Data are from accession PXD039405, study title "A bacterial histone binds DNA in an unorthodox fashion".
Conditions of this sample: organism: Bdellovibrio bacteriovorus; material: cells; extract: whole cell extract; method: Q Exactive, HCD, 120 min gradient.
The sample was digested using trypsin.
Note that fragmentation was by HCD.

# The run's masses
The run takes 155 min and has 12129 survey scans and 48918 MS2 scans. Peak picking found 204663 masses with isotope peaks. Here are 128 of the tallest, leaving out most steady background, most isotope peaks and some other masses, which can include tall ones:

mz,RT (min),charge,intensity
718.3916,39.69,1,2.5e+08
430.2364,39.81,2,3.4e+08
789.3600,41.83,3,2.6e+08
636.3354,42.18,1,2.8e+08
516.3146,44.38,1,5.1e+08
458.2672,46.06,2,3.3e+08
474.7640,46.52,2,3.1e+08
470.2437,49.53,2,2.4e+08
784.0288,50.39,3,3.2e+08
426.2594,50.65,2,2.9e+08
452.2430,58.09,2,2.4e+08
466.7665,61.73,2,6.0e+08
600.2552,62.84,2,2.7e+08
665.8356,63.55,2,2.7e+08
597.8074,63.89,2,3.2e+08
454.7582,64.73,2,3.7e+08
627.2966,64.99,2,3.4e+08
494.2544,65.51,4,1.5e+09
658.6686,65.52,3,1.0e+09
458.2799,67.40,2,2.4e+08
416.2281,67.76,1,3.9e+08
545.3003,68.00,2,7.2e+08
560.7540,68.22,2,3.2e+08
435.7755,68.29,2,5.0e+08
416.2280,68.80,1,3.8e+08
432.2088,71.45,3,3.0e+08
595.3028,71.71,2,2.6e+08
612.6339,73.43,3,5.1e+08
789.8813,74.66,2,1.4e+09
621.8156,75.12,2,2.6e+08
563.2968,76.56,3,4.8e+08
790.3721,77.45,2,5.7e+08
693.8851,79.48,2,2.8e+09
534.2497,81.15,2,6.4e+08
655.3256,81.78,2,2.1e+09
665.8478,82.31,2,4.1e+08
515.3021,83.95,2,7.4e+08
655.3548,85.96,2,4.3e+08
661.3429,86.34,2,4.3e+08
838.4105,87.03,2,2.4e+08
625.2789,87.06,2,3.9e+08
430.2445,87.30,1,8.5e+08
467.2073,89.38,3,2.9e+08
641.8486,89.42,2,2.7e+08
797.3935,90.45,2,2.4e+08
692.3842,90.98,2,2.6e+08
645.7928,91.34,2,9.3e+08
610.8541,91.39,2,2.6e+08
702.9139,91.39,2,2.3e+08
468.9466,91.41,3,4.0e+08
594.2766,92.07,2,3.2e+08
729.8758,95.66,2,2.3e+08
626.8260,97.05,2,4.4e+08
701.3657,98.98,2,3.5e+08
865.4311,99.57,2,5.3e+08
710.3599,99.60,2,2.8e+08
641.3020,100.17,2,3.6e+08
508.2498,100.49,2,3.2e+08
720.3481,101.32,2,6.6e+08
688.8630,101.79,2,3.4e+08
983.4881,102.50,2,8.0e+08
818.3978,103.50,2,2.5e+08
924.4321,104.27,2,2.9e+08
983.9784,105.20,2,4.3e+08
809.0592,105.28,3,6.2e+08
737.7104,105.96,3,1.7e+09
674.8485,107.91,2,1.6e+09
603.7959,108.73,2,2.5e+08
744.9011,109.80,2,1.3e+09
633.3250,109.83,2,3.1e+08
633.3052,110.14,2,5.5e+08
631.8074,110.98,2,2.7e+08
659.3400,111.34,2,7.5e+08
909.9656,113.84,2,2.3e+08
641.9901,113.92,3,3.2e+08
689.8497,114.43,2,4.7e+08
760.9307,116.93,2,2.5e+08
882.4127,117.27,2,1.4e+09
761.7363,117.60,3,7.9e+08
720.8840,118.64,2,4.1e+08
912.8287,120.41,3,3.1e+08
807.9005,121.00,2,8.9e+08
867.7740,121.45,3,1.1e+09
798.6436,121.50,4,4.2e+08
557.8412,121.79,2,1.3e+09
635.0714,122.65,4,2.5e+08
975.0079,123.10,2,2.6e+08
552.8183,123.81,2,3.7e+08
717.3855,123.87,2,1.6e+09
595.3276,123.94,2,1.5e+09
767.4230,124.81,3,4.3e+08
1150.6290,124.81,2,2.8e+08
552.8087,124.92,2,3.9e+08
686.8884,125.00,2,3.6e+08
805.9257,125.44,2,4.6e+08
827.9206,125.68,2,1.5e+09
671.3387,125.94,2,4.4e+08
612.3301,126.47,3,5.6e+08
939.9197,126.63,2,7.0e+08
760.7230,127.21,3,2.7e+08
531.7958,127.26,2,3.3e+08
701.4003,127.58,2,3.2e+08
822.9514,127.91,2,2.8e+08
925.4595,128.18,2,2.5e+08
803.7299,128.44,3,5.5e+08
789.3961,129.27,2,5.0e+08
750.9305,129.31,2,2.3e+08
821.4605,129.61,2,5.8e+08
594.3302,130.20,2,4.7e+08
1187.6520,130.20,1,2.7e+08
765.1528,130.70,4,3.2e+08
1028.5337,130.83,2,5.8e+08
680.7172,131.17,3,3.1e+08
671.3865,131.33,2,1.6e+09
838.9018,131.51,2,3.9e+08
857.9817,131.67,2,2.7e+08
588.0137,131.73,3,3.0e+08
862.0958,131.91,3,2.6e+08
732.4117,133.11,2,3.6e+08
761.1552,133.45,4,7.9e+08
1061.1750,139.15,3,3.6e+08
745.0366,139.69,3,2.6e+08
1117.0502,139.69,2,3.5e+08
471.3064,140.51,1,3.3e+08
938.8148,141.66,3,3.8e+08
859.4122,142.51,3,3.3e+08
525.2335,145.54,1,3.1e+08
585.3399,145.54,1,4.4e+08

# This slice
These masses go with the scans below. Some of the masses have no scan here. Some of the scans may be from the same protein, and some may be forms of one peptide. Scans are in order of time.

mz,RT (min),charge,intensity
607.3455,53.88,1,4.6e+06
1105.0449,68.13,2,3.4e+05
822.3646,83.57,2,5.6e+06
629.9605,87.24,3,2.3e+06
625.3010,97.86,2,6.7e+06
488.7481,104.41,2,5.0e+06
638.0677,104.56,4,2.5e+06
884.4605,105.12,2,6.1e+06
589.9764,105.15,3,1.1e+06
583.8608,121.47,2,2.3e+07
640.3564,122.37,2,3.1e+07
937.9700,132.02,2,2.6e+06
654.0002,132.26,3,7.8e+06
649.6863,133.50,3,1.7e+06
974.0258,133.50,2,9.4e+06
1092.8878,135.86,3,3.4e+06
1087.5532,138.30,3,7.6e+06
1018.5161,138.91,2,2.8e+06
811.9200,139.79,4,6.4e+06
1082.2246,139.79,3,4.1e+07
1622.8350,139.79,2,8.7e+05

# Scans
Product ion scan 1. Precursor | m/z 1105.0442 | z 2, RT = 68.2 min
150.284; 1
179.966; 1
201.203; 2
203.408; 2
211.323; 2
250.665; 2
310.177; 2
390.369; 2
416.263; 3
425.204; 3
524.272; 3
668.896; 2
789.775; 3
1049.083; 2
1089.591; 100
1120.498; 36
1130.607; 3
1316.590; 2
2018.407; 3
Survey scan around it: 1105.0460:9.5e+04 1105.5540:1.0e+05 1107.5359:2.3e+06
Proposed peptides: no peptide assigned

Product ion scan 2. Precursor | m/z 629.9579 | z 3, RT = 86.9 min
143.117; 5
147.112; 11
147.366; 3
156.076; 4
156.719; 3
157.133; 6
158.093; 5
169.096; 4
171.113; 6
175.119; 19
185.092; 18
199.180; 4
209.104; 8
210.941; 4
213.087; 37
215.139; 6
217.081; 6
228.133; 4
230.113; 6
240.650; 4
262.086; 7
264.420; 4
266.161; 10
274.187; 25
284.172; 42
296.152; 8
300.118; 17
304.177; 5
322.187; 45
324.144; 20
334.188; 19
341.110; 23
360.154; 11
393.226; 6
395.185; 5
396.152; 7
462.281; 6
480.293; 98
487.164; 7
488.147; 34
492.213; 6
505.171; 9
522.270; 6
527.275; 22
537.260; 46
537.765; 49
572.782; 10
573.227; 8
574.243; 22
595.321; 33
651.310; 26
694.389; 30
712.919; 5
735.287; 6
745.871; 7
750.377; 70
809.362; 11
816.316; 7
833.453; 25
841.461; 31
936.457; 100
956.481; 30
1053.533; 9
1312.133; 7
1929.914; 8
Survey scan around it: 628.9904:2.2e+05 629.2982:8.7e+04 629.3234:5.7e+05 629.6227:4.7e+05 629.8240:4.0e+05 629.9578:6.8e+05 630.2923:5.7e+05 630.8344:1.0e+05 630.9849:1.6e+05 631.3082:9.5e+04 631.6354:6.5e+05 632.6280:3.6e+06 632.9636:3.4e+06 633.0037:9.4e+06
Proposed peptides:
1. QDNM[Oxidation]IESPDFVDPVHK isolated at M+1: 99%
Peak assignments:
mz,ion
147.11,y1
240.65,y4 2+
266.16,y2-H2O
284.17,y2
300.12,SPD internal
334.19,PVH internal
341.11,b3-NH3
360.15,PDF internal
462.28,y4-H2O
480.29,y4
487.16,b4-H2O
488.15,b4-NH3
505.17,b4
527.28,y9 2+
595.32,y5
694.39,y6
816.32,b7-H2O
841.46,y7
956.48,y8
1053.53,y9

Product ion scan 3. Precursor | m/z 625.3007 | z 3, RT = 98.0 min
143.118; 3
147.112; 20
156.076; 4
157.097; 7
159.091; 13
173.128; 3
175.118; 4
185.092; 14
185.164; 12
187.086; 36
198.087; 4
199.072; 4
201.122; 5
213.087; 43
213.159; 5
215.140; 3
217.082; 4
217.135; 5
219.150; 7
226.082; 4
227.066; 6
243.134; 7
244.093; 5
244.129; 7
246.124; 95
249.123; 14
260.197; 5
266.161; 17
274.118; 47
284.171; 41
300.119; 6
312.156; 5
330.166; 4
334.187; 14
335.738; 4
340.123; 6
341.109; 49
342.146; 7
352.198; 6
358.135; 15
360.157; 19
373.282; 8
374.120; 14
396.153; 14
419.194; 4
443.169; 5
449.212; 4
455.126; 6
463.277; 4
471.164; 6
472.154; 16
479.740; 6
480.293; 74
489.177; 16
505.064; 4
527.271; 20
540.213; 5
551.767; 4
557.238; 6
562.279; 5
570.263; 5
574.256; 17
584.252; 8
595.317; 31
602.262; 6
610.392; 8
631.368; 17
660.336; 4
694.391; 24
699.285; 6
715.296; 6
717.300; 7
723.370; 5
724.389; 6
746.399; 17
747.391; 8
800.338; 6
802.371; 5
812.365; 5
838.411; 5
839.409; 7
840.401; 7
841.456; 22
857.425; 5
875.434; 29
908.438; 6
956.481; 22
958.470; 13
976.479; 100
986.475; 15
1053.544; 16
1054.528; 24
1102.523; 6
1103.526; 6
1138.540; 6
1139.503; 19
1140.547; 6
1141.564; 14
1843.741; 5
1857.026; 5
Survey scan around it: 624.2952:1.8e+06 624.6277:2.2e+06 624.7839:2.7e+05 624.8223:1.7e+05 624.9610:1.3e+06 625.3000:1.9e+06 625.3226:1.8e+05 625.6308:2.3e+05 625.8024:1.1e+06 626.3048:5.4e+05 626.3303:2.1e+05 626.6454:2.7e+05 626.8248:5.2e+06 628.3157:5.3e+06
Proposed peptides:
1. QDNMIESPDFVDPVHK isolated at M+3: 90%
Peak assignments:
mz,ion
147.11,y1
226.08,b2-H2O
227.07,b2-NH3
244.09,b2
266.16,y2-H2O
284.17,y2
300.12,SPD internal
312.16,VDP internal
330.17,IES internal
334.19,PVH internal
340.12,b3-H2O
341.11,b3-NH3
358.14,b3
360.16,PDF internal
449.21,DPVH internal
471.16,b4-H2O
472.15,b4-NH3
480.29,y4
489.18,b4
527.27,y9 2+
562.28,y10-NH3 2+
584.25,b5-H2O
595.32,y5
602.26,b5
694.39,y6
841.46,y7
956.48,y8
1053.54,y9

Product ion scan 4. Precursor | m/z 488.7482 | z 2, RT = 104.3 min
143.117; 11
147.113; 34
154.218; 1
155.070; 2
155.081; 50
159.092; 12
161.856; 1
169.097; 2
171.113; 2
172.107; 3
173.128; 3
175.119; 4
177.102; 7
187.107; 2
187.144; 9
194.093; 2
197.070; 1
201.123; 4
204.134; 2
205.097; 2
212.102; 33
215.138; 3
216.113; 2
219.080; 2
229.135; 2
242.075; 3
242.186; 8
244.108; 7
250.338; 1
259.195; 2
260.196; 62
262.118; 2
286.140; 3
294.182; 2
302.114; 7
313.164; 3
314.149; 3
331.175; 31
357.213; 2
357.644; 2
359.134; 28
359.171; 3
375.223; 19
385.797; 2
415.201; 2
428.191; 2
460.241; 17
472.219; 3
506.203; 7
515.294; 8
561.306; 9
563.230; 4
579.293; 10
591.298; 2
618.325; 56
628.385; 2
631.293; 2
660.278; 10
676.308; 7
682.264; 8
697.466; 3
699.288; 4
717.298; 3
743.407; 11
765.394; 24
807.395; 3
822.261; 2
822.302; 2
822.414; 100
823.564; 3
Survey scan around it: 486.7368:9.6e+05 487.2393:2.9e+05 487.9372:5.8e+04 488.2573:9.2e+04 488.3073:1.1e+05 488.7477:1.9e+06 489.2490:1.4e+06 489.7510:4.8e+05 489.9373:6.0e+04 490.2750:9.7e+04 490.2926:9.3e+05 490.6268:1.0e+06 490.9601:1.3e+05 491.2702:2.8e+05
Proposed peptides:
1. GPGFGWDLK: 99%
Peak assignments:
mz,ion
147.11,y1
155.08,b2
159.09,immonium W
177.10,GF-CO internal
194.09,b3-H2O
205.10,GF internal
212.10,b3
216.11,GW-CO internal
242.19,y2-H2O
244.11,GW internal
260.20,y2
262.12,GFG internal
302.11,WD internal
331.18,a4
357.21,y3-H2O
359.13,GWD internal
359.17,b4
375.22,y3
460.24,y8 2+
472.22,GWDL internal
506.20,FGWD internal
561.31,y4
618.33,y5
660.28,PGFGWD internal
699.29,b7-H2O
717.30,b7
765.39,y6
822.41,y7

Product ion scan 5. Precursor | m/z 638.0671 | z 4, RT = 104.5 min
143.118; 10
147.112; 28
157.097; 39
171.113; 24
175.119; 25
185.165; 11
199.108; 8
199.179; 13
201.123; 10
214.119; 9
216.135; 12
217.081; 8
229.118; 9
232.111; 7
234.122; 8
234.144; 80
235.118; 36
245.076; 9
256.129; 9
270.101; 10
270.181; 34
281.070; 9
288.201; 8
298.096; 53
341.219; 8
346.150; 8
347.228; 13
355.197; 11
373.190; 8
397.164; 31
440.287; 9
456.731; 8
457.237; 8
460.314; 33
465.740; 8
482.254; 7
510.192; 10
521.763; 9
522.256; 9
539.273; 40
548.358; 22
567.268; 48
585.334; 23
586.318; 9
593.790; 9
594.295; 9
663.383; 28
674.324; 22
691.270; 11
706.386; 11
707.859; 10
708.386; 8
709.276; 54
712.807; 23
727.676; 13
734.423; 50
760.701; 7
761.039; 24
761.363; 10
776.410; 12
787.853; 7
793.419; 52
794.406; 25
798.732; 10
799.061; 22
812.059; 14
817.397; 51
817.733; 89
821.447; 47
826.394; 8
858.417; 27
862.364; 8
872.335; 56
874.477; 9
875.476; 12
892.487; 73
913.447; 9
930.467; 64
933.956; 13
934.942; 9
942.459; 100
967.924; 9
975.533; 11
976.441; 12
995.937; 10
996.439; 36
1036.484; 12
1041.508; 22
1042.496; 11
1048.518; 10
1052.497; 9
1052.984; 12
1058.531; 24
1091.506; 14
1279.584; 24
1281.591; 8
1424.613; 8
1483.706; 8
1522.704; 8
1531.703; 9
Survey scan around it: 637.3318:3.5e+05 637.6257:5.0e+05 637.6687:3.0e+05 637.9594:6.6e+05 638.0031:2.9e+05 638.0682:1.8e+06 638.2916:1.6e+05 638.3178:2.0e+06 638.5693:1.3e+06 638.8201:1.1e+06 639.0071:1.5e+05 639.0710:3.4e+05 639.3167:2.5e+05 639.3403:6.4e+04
Proposed peptides:
1. VGLVC[Carbamidomethyl]HPASVDENLQHSMDLLSK: 99%
Peak assignments:
mz,ion
147.11,y1
157.10,b2
216.14,y2-H2O
234.14,y2
256.13,PAS internal
270.18,b3
347.23,y3
355.20,PASV internal
373.19,b7-H2O 2+
397.16,VC[Carbamidomethyl]H internal
456.73,y8-H2O 2+
457.24,y8-H2O 2+ isotope
460.31,y4
465.74,y8 2+
586.32,y10 2+
674.32,y18 3+
706.39,y6
707.86,y12 2+
727.68,y19 3+
760.70,y20 3+
793.42,y7
817.40,y22 3+
817.73,y22 3+ isotope
858.42,y15 2+
913.45,y8-NH3
930.47,y8
933.96,y17-NH3 2+
942.46,y17 2+
1036.48,b19-H2O 2+
1041.51,y9-NH3
1058.53,y9
Probably co-isolated: HPETDEYM[Oxidation]ASADLFLR (3+), giving y1 175.12, b2 235.12, y2 288.20, y4 548.36, y5 663.38, b6 709.28, y6 734.42, y7 821.45, y8 892.49

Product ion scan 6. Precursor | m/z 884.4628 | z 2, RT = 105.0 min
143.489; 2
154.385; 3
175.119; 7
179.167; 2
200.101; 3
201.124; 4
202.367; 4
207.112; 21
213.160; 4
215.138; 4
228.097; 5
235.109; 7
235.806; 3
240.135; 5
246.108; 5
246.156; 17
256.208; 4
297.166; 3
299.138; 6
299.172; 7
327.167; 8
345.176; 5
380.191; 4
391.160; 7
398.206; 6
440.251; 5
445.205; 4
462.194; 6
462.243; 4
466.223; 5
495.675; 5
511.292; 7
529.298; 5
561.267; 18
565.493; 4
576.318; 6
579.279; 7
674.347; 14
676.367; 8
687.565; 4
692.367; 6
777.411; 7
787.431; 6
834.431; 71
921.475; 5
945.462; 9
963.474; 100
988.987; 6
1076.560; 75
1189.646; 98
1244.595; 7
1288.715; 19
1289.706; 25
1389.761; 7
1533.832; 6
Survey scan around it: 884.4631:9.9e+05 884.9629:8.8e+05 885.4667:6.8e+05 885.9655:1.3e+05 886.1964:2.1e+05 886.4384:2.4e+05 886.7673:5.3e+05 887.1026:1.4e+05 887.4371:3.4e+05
Proposed peptides:
1. AYSGTVLIEGTTLSEAR: 99%
Peak assignments:
mz,ion
175.12,y1
201.12,TV internal
207.11,a2
213.16,VL internal
215.14,TL internal
228.10,SGT-H2O internal
235.11,b2
246.11,SGT internal
246.16,y2
345.18,SGTV internal
445.21,y4-NH3
462.19,b5-H2O
561.27,b6-H2O
579.28,b6
674.35,b7-H2O
676.37,y6
692.37,b7
777.41,y7
787.43,b8-H2O
834.43,y8
945.46,y9-H2O
963.47,y9
1076.56,y10
1189.65,y11
1288.72,y12
1389.76,y13
1533.83,y15

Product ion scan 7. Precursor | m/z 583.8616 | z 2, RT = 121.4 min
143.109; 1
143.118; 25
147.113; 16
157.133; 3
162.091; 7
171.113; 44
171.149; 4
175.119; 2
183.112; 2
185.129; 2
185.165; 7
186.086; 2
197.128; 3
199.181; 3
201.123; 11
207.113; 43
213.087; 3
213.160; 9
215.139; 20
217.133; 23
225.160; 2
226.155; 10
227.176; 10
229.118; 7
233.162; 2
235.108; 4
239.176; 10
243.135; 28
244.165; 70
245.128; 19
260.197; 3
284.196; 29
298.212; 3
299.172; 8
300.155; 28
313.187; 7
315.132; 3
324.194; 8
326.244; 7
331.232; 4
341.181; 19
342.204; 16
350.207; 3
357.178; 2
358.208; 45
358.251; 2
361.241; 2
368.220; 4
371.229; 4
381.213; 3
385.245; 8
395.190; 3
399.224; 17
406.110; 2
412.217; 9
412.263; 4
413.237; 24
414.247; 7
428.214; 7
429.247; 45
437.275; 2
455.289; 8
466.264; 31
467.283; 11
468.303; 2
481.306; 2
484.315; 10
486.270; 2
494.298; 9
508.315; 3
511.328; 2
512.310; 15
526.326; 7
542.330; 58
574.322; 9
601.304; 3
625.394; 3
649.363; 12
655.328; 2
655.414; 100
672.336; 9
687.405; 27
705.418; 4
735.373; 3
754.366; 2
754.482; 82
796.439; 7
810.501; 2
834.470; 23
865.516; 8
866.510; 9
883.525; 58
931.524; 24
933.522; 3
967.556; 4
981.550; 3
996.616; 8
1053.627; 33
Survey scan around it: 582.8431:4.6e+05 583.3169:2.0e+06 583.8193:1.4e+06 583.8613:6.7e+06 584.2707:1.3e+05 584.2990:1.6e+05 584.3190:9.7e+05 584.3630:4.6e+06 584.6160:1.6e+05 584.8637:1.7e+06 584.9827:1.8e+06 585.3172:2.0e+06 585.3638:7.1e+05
Proposed peptides:
1. LGLEVLLANPK: 99%
Peak assignments:
mz,ion
143.12,a2
147.11,y1
157.13,LA-CO internal
171.11,b2
185.13,LA internal
185.17,VL-CO internal
186.09,AN internal
199.18,LL-CO internal
201.12,EV-CO internal
213.16,VL internal
215.14,LE-CO internal
226.16,y2-H2O
227.18,LL internal
229.12,EV internal
243.14,LE internal
244.17,y2
284.20,b3
298.21,LLA internal
299.17,LAN internal
300.16,GLE internal
324.19,LEV-H2O internal
326.24,VLL internal
341.18,y3-NH3
342.20,LEV internal
358.21,y3
385.25,a4
399.22,GLEV internal
412.22,y4-NH3
413.24,b4
429.25,y4
455.29,LEVL internal
484.32,a5
494.30,b5-H2O
512.31,b5
542.33,y5
625.39,b6
655.41,y6
754.48,y7
865.52,y8-H2O
883.53,y8
996.62,y9
1053.63,y10
Probably co-isolated: SFPFIQDAIK (2+), giving b2 235.11, y2 260.20, y3 331.23, y5 574.32, y6 687.41, y7 834.47, y8 931.52

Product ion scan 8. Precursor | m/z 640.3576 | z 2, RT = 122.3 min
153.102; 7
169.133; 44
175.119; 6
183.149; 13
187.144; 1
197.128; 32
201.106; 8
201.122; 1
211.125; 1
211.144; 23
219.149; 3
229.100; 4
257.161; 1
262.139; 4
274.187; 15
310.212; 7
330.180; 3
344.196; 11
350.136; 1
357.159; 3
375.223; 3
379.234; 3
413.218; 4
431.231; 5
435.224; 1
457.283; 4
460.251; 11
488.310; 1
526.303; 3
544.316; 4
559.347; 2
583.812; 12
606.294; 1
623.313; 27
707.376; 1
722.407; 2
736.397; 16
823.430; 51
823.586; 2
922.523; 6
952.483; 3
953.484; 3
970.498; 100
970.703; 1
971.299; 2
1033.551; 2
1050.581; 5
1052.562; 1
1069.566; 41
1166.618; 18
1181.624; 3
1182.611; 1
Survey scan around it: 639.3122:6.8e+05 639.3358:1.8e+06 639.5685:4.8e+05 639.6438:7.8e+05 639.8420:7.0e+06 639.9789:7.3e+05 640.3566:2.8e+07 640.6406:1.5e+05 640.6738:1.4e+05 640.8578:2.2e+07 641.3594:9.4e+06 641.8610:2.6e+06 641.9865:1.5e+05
Proposed peptides:
1. IPVFSLYGEVR: 99%
Peak assignments:
mz,ion
169.13,PV-CO internal
175.12,y1
183.15,a2
197.13,PV internal
201.12,SL internal
211.14,b2
257.16,y2-NH3
274.19,y2
310.21,b3
344.20,PVF internal
350.14,YGE internal
431.23,PVFS internal
457.28,b4
460.25,y4
526.30,b5-H2O
544.32,b5
583.81,y10 2+
623.31,y5
707.38,PVFSLY internal
736.40,y6
823.43,y7
952.48,y8-H2O
953.48,y8-H2O isotope
970.50,y8
1069.57,y9
1166.62,y10

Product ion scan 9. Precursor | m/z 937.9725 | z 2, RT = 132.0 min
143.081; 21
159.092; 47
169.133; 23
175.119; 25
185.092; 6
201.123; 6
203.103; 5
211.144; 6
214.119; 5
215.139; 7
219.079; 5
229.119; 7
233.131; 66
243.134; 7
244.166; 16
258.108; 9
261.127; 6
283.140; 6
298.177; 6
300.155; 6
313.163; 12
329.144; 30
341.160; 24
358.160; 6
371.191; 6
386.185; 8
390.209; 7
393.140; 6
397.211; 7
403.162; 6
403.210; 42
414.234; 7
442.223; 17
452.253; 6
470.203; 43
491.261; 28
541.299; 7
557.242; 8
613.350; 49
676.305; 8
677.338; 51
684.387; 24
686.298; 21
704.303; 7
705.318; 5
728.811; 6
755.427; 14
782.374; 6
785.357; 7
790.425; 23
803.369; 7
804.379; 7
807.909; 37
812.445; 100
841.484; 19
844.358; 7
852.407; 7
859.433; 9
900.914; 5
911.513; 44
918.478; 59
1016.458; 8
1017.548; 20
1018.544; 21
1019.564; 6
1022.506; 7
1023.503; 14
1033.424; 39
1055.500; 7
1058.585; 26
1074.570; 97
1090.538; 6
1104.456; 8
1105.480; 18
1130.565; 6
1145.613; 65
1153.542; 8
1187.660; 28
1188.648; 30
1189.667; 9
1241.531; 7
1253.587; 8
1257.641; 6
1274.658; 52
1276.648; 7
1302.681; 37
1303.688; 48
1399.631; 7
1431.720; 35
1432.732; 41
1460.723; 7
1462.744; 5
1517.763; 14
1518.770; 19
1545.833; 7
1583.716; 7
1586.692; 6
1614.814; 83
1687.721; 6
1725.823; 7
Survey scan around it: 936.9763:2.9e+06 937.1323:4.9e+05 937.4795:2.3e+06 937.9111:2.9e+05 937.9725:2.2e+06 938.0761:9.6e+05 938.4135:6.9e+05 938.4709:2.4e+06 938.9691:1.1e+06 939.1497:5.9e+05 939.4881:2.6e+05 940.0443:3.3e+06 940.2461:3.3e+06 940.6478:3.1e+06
Proposed peptides:
1. M[Oxidation]LPGWESFVGAAPIPMR: 99%
Peak assignments:
mz,ion
159.09,immonium W
175.12,y1
233.13,a2
261.13,b2
341.16,PGW internal
386.19,y3-NH3
403.16,WES internal
403.21,y3
470.20,PGWE internal
613.35,y5
684.39,y6
704.30,PGWESF internal
755.43,y7
807.91,y15 2+
812.45,y8
911.51,y9
1058.59,y10
1145.61,y11
1257.64,y12-NH3
1274.66,y12
1460.72,y13
1517.76,y14
1518.77,y14 isotope
1614.81,y15

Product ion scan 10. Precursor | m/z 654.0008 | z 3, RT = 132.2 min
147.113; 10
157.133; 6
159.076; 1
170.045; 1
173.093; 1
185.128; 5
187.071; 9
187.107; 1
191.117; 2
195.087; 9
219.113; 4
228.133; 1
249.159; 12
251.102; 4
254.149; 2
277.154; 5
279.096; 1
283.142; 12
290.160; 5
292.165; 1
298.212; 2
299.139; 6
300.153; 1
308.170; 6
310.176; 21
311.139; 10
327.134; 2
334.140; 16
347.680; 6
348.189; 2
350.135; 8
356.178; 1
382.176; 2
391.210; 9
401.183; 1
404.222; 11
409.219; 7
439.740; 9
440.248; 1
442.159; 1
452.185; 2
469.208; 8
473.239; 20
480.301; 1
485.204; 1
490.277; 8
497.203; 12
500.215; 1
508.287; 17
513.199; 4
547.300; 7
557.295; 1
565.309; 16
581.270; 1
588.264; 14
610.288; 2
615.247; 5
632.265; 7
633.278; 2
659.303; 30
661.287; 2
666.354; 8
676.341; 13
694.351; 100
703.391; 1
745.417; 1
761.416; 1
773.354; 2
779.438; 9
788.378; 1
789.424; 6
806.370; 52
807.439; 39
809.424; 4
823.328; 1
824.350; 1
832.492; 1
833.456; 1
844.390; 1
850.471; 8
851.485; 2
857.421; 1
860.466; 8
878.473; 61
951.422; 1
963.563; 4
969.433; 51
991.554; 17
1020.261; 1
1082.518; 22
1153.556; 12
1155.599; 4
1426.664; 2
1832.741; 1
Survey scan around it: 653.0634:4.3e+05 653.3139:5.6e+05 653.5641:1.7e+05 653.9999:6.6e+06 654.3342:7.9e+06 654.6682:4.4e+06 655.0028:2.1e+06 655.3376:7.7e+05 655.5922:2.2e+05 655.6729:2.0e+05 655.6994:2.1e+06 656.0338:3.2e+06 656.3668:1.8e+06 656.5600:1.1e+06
Proposed peptides:
1. HGLTVGELALYFADYYK: 99%
Peak assignments:
mz,ion
147.11,y1
157.13,LA-CO internal
159.08,GE-CO internal
185.13,LA internal
187.07,GE internal
191.12,FA-CO internal
195.09,b2
219.11,FA internal
249.16,LY-CO internal
251.10,DY-CO internal
277.15,LY internal
279.10,DY internal
283.14,YF-CO internal
290.16,b3-H2O
292.17,y2-H2O
298.21,LAL internal
299.14,YY-CO internal
300.15,GEL internal
308.17,b3
310.18,y2
311.14,YF internal
327.13,YY internal
334.14,FAD internal
347.68,b7 2+
348.19,ALY internal
350.14,ADY internal
382.18,YFA internal
391.21,b4-H2O
404.22,b8 2+
409.22,b4
439.74,b9 2+
442.16,DYY internal
473.24,y3
490.28,b5-H2O
497.20,YFAD internal
508.29,b5
513.20,ADYY internal
547.30,b6-H2O
565.31,b6
588.26,y4
659.30,y5
666.35,a7
676.34,b7-H2O
694.35,b7
779.44,a8
789.42,b8-H2O
806.37,y6
807.44,b8
860.47,b9-H2O
878.47,b9
951.42,y7-H2O
963.56,a10
969.43,y7
991.55,b10
1082.52,y8
1153.56,y9

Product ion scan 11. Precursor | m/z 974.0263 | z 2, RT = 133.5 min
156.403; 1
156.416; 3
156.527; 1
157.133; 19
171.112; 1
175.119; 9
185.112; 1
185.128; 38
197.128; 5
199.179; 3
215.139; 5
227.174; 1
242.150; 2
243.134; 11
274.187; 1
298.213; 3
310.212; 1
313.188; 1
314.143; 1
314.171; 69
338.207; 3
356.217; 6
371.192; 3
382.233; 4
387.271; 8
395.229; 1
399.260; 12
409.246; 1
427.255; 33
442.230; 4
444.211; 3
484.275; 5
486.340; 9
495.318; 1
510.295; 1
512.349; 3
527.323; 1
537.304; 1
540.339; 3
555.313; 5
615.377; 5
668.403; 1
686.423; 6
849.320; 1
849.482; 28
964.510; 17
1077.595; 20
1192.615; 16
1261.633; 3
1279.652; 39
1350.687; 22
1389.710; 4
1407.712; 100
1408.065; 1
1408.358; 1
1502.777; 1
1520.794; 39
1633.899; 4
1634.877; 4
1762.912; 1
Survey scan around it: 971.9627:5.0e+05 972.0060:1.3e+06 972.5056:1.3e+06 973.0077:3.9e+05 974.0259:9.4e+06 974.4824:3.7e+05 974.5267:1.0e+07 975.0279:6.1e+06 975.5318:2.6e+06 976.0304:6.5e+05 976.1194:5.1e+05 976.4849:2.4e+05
Proposed peptides:
1. ALEIIGASDIDYAEVLVR: 99%
Peak assignments:
mz,ion
157.13,a2
171.11,IG internal
175.12,y1
185.13,b2
199.18,II-CO internal
215.14,LE-CO internal
227.17,II internal
242.15,IGA internal
243.13,LE internal
274.19,y2
314.17,b3
338.21,LEI-H2O internal
356.22,LEI internal
387.27,y3
399.26,a4
409.25,b4-H2O
427.26,b4
486.34,y4
540.34,b5
615.38,y5
668.40,b7
686.42,y6
849.48,y7
964.51,y8
1077.60,y9
1192.62,y10
1261.63,b12
1279.65,y11
1350.69,y12
1389.71,y13-H2O
1407.71,y13
1502.78,y14-H2O
1520.79,y14
1762.91,y16

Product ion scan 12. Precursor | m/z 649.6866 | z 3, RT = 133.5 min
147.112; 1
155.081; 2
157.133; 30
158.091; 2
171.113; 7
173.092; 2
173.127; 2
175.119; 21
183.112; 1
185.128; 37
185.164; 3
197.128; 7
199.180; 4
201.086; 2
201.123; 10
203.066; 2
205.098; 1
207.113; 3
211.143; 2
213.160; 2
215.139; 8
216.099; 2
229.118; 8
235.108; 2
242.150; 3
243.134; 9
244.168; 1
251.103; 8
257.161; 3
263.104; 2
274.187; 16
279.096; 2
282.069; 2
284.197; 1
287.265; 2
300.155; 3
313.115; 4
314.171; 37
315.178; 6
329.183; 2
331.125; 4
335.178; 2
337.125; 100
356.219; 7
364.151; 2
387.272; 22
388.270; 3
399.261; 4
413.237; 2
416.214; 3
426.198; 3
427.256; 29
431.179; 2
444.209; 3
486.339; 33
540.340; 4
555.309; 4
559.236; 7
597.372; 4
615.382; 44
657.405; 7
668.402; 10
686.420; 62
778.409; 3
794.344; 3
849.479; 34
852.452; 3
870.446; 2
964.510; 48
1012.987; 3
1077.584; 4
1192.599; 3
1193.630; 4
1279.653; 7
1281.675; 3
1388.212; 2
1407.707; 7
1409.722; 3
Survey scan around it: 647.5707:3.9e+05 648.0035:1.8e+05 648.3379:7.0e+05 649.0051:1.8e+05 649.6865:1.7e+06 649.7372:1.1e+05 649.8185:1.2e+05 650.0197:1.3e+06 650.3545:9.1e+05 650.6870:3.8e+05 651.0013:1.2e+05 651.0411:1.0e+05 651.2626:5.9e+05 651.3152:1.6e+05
Same neutral mass as scan 11, in a different charge state and at about the same time. Recurring here: that scan's y4, y5, y6, y7, y8, y9, y11 and y13.
Proposed peptides:
1. ALEIIGASDIDYAEVLVR: 99%
Peak assignments:
mz,ion
157.13,a2
158.09,y1-NH3
171.11,IG internal
173.09,AE-CO internal
175.12,y1
185.13,b2
185.16,VL-CO internal
201.09,AE internal
201.12,DI-CO internal
203.07,SD internal
207.11,YA-CO internal
213.16,VL internal
215.14,LE-CO internal
216.10,GAS internal
229.12,DI internal
235.11,YA internal
242.15,IGA internal
243.13,LE internal
251.10,DY-CO internal
257.16,y2-NH3
274.19,y2
279.10,DY internal
284.20,IIG internal
300.16,AEV internal
314.17,b3
329.18,IGAS internal
331.13,GASD internal
356.22,LEI internal
364.15,YAE internal
387.27,y3
399.26,a4
413.24,EIIG internal
427.26,b4
431.18,SDID internal
486.34,y4
540.34,b5
615.38,y5
668.40,b7
686.42,y6
849.48,y7
852.45,b9-H2O
964.51,y8
1077.58,y9
1279.65,y11
1407.71,y13

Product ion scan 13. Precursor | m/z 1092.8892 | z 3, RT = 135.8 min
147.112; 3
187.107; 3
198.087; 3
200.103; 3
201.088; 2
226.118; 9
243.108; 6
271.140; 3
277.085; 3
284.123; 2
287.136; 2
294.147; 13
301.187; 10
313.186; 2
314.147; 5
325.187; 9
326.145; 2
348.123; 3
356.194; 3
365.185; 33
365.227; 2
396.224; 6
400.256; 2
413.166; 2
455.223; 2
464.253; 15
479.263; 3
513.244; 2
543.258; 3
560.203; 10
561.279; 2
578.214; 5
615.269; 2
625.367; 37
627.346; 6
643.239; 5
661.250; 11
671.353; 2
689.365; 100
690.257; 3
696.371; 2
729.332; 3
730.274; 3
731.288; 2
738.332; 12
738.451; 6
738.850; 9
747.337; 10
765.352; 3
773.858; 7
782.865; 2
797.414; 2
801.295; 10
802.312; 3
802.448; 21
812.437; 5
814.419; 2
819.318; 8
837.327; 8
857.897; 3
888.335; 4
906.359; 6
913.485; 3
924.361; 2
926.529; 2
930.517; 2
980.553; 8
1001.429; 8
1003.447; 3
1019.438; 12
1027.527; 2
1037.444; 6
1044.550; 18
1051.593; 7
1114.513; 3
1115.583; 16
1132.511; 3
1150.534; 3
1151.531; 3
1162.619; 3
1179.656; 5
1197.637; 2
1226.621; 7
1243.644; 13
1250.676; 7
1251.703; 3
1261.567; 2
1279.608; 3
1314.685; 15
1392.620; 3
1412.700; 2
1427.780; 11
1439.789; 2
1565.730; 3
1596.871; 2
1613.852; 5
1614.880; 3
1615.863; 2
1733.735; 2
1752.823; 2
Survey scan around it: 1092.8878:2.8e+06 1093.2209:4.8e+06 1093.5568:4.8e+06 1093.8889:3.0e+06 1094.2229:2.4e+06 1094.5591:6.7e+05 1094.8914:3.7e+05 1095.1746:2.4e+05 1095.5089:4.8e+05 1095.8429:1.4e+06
Proposed peptides:
1. ETAEM[Oxidation]TSASILQNTAVSVLAQANQLPQVAM[Oxidation]K: 99%
Peak assignments:
mz,ion
147.11,y1
187.11,VS internal
200.10,AQ internal
201.09,AE internal
226.12,PQ internal
243.11,QN internal
271.14,AQA internal
277.09,EM[Oxidation] internal
284.12,b3-H2O
287.14,NTA internal
294.15,y2
301.19,y3-CH4SO
313.19,LAQ internal
314.15,QAN internal
325.19,PQV internal
348.12,AEM[Oxidation] internal
356.19,LQN internal
365.19,y3
396.22,PQVA internal
400.26,y4-CH4SO
413.17,b4-H2O
464.25,y4
543.26,PQVAM[Oxidation] internal
560.20,b5-H2O
578.21,b5
625.37,y6-CH4SO
661.25,b6-H2O
689.37,y6
738.45,y7-CH4SO
802.45,y7
819.32,b8-H2O
837.33,b8
906.36,b9-H2O
913.49,y8-NH3
924.36,b9
930.52,y8
980.55,y9-CH4SO
1019.44,b10-H2O
1027.53,y9-NH3
1037.44,b10
1044.55,y9
1051.59,y10-CH4SO
1115.58,y10
1132.51,b11-H2O
1150.53,b11
1151.53,b11 isotope
1226.62,y11-NH3
1243.64,y11
1250.68,y12-CH4SO
1261.57,b12-NH3
1314.69,y12
1392.62,b13
1427.78,y13
1613.85,y15

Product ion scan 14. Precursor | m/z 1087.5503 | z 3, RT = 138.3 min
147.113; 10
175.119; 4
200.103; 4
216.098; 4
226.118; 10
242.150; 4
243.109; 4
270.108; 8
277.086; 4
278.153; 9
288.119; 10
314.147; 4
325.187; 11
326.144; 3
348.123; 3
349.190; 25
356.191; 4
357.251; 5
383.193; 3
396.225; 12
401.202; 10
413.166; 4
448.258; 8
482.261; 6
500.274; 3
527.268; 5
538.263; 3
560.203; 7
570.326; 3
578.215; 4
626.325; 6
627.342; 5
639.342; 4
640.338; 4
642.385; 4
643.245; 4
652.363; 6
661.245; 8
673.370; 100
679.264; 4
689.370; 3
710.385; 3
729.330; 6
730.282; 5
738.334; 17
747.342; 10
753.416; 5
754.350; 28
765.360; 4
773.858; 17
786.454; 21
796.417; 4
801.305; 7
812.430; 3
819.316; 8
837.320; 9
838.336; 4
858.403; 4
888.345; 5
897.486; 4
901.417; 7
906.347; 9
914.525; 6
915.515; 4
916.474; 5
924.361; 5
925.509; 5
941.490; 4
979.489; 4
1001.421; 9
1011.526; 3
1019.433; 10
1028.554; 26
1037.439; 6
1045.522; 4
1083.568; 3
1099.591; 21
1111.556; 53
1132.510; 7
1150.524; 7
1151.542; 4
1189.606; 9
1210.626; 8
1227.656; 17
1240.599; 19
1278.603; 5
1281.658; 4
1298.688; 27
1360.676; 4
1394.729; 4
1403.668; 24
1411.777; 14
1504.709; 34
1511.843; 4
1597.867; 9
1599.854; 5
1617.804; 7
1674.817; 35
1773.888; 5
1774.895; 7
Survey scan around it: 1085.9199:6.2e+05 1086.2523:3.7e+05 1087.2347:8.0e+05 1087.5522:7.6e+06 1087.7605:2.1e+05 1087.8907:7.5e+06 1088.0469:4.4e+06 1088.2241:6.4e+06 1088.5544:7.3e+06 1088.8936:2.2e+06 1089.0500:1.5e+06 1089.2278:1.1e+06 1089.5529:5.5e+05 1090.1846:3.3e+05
Against scan 13, the neutral mass is about 16.02 Da lighter. Shared peaks include that scan's b5, b8, b9, b10, b11 and y1. Moved by the same mass: that scan's y9 to 1028.55, y10 to 1099.59, y12 to 1298.69, y13 to 1411.78, y15 to 1597.87.
Proposed peptides:
1. ETAEM[Oxidation]TSASILQNTAVSVLAQANQLPQVAMK: 99%
Peak assignments:
mz,ion
147.11,y1
200.10,AQ internal
216.10,NT internal
226.12,PQ internal
242.15,LQ internal
243.11,QN internal
277.09,EM[Oxidation] internal
278.15,y2
314.15,QAN internal
325.19,PQV internal
348.12,AEM[Oxidation] internal
349.19,y3
356.19,LQN internal
396.23,PQVA internal
413.17,b4-H2O
448.26,y4
527.27,PQVAM internal
560.20,b5-H2O
578.22,b5
661.25,b6-H2O
673.37,y6
679.26,b6
786.45,y7
819.32,b8-H2O
837.32,b8
897.49,y8-NH3
906.35,b9-H2O
914.53,y8
924.36,b9
1011.53,y9-NH3
1019.43,b10-H2O
1028.55,y9
1037.44,b10
1099.59,y10
1132.51,b11-H2O
1150.52,b11
1210.63,y11-NH3
1227.66,y11
1278.60,b12
1281.66,y12-NH3
1298.69,y12
1394.73,y13-NH3
1411.78,y13
1597.87,y15

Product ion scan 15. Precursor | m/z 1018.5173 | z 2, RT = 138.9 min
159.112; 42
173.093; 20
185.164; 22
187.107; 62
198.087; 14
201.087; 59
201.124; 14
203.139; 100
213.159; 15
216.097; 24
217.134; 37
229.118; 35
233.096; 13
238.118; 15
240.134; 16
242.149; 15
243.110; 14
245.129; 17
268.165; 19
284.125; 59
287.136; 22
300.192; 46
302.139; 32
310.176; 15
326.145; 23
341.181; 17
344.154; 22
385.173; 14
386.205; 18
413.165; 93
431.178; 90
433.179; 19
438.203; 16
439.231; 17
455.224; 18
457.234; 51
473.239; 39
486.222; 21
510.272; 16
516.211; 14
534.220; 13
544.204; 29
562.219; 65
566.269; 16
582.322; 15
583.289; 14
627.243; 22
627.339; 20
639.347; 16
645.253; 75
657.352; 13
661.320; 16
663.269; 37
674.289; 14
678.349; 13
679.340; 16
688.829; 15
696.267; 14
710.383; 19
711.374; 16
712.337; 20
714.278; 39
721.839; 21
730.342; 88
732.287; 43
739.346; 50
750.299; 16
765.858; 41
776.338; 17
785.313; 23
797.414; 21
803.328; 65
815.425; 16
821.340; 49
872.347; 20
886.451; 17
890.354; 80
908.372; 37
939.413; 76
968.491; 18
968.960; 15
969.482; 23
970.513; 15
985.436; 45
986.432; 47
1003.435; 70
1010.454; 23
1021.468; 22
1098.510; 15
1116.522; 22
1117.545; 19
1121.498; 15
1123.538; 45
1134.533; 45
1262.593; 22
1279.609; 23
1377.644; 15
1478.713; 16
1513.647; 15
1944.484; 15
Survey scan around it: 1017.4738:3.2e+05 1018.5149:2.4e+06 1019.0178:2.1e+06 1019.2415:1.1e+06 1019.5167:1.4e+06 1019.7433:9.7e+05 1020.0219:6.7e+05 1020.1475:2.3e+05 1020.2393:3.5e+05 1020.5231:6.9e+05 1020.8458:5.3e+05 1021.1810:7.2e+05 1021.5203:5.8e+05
Proposed peptides:
1. ETAEMTSASILQNTAVSVLA: 99%
Peak assignments:
mz,ion
203.14,y2
284.13,b3-H2O
287.14,NTA internal
300.19,SVL internal
302.14,b3
386.21,NTAV internal
413.17,b4-H2O
431.18,b4
433.18,TAEM internal
544.20,b5-H2O
562.22,b5
645.25,b6-H2O
663.27,b6
732.29,b7-H2O
750.30,b7
803.33,b8-H2O
821.34,b8
890.35,b9-H2O
908.37,b9
1003.44,b10-H2O
1021.47,b10
1116.52,b11-H2O
1134.53,b11
1262.59,b12

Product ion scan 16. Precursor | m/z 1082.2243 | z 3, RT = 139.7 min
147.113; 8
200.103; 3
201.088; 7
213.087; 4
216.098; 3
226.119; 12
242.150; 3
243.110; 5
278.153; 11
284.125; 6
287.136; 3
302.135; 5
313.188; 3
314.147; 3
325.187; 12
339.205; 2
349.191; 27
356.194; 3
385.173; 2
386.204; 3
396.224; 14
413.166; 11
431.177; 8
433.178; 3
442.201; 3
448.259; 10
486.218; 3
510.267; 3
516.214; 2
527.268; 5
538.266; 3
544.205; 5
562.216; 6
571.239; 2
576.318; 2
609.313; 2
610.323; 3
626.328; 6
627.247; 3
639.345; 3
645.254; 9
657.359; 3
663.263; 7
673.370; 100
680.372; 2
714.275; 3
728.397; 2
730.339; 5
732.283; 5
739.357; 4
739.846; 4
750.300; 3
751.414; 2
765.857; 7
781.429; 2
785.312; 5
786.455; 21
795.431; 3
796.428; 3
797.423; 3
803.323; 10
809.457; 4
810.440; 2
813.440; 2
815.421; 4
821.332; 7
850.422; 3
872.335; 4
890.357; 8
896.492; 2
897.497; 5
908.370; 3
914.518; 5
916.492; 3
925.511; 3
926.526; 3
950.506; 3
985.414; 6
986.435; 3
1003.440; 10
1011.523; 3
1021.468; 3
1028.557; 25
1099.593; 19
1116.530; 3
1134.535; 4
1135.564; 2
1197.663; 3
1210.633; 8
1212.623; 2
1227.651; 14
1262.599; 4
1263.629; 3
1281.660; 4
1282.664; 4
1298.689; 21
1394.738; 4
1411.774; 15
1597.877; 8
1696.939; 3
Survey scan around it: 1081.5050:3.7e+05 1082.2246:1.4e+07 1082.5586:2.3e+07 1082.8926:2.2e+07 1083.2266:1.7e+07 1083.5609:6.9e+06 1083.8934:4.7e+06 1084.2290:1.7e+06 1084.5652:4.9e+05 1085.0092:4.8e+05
Compared with scan 14, the neutral mass is about 15.98 Da lighter. The peaks in common include scan 14's y7, y8, y9, y10, y11, y12, y13 and y15. Moved by the same mass: that scan's b8 to 821.33, b9 to 908.37, b11 to 1134.54, b12 to 1262.60.
Proposed peptides:
1. ETAEMTSASILQNTAVSVLAQANQLPQVAMK: 99%
Peak assignments:
mz,ion
147.11,y1
200.10,AQ internal
201.09,AE internal
213.09,b2-H2O
216.10,NT internal
226.12,PQ internal
242.15,LQ internal
243.11,QN internal
278.15,y2
284.13,b3-H2O
287.14,NTA internal
302.14,b3
313.19,LAQ internal
314.15,QAN internal
325.19,PQV internal
339.21,QLP internal
349.19,y3
356.19,LQN internal
386.20,NTAV internal
396.22,PQVA internal
413.17,b4-H2O
431.18,b4
433.18,TAEM internal
442.20,QANQ internal
448.26,y4
527.27,PQVAM internal
544.21,b5-H2O
562.22,b5
576.32,y5
645.25,b6-H2O
663.26,b6
673.37,y6
732.28,b7-H2O
750.30,b7
786.46,y7
803.32,b8-H2O
821.33,b8
890.36,b9-H2O
908.37,b9
914.52,y8
1003.44,b10-H2O
1011.52,y9-NH3
1028.56,y9
1099.59,y10
1116.53,b11-H2O
1134.54,b11
1210.63,y11-NH3
1227.65,y11
1262.60,b12
1281.66,y12-NH3
1282.66,y12-NH3 isotope
1298.69,y12
1394.74,y13-NH3
1411.77,y13
1597.88,y15
1696.94,y16

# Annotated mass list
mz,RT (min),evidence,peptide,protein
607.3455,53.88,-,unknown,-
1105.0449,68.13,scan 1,unknown,-
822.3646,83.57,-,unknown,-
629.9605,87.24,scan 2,QDNM[Oxidation]IESPDFVDPVHK isolated at M+1,Putative membrane protein (Q6MRD6)
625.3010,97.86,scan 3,QDNMIESPDFVDPVHK isolated at M+3,Putative membrane protein (Q6MRD6)
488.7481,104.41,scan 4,GPGFGWDLK,Putative membrane protein (Q6MRD6)
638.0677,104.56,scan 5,VGLVC[Carbamidomethyl]HPASVDENLQHSMDLLSK,Putative membrane protein (Q6MRD6)
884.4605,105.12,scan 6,AYSGTVLIEGTTLSEAR,Putative membrane protein (Q6MRD6)
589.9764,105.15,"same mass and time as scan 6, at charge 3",AYSGTVLIEGTTLSEAR,Putative membrane protein (Q6MRD6)
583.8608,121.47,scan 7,LGLEVLLANPK,Putative membrane protein (Q6MRD6)
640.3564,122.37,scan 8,IPVFSLYGEVR,Putative membrane protein (Q6MRD6)
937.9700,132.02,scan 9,M[Oxidation]LPGWESFVGAAPIPMR,Putative membrane protein (Q6MRD6)
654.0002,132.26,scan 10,HGLTVGELALYFADYYK,Putative membrane protein (Q6MRD6)
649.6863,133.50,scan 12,ALEIIGASDIDYAEVLVR,Putative membrane protein (Q6MRD6)
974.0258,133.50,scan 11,ALEIIGASDIDYAEVLVR,Putative membrane protein (Q6MRD6)
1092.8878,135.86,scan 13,ETAEM[Oxidation]TSASILQNTAVSVLAQANQLPQVAM[Oxidation]K,fliC1
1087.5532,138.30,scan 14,ETAEM[Oxidation]TSASILQNTAVSVLAQANQLPQVAMK,fliC1
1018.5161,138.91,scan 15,ETAEMTSASILQNTAVSVLA,fliC1
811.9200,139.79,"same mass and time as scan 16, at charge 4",ETAEMTSASILQNTAVSVLAQANQLPQVAMK,fliC1
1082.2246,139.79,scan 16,ETAEMTSASILQNTAVSVLAQANQLPQVAMK,fliC1
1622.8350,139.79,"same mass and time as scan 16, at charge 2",ETAEMTSASILQNTAVSVLAQANQLPQVAMK,fliC1

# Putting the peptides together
- Scans 2, 3, 4, 5, 6, 7, 8, 9, 10, 11 and 12: 9 peptides of Putative membrane protein (Bd0152, Q6MRD6). These scans cover residues 3-13, 23-45, 64-90, 153-186, 204-212, 230-246 and 251-268 of its 397 residues.
- Scans 13, 14, 15 and 16: 2 peptides of Flagellin (fliC1, Q5W1M9). These scans cover residues 242-272 of its 274 residues.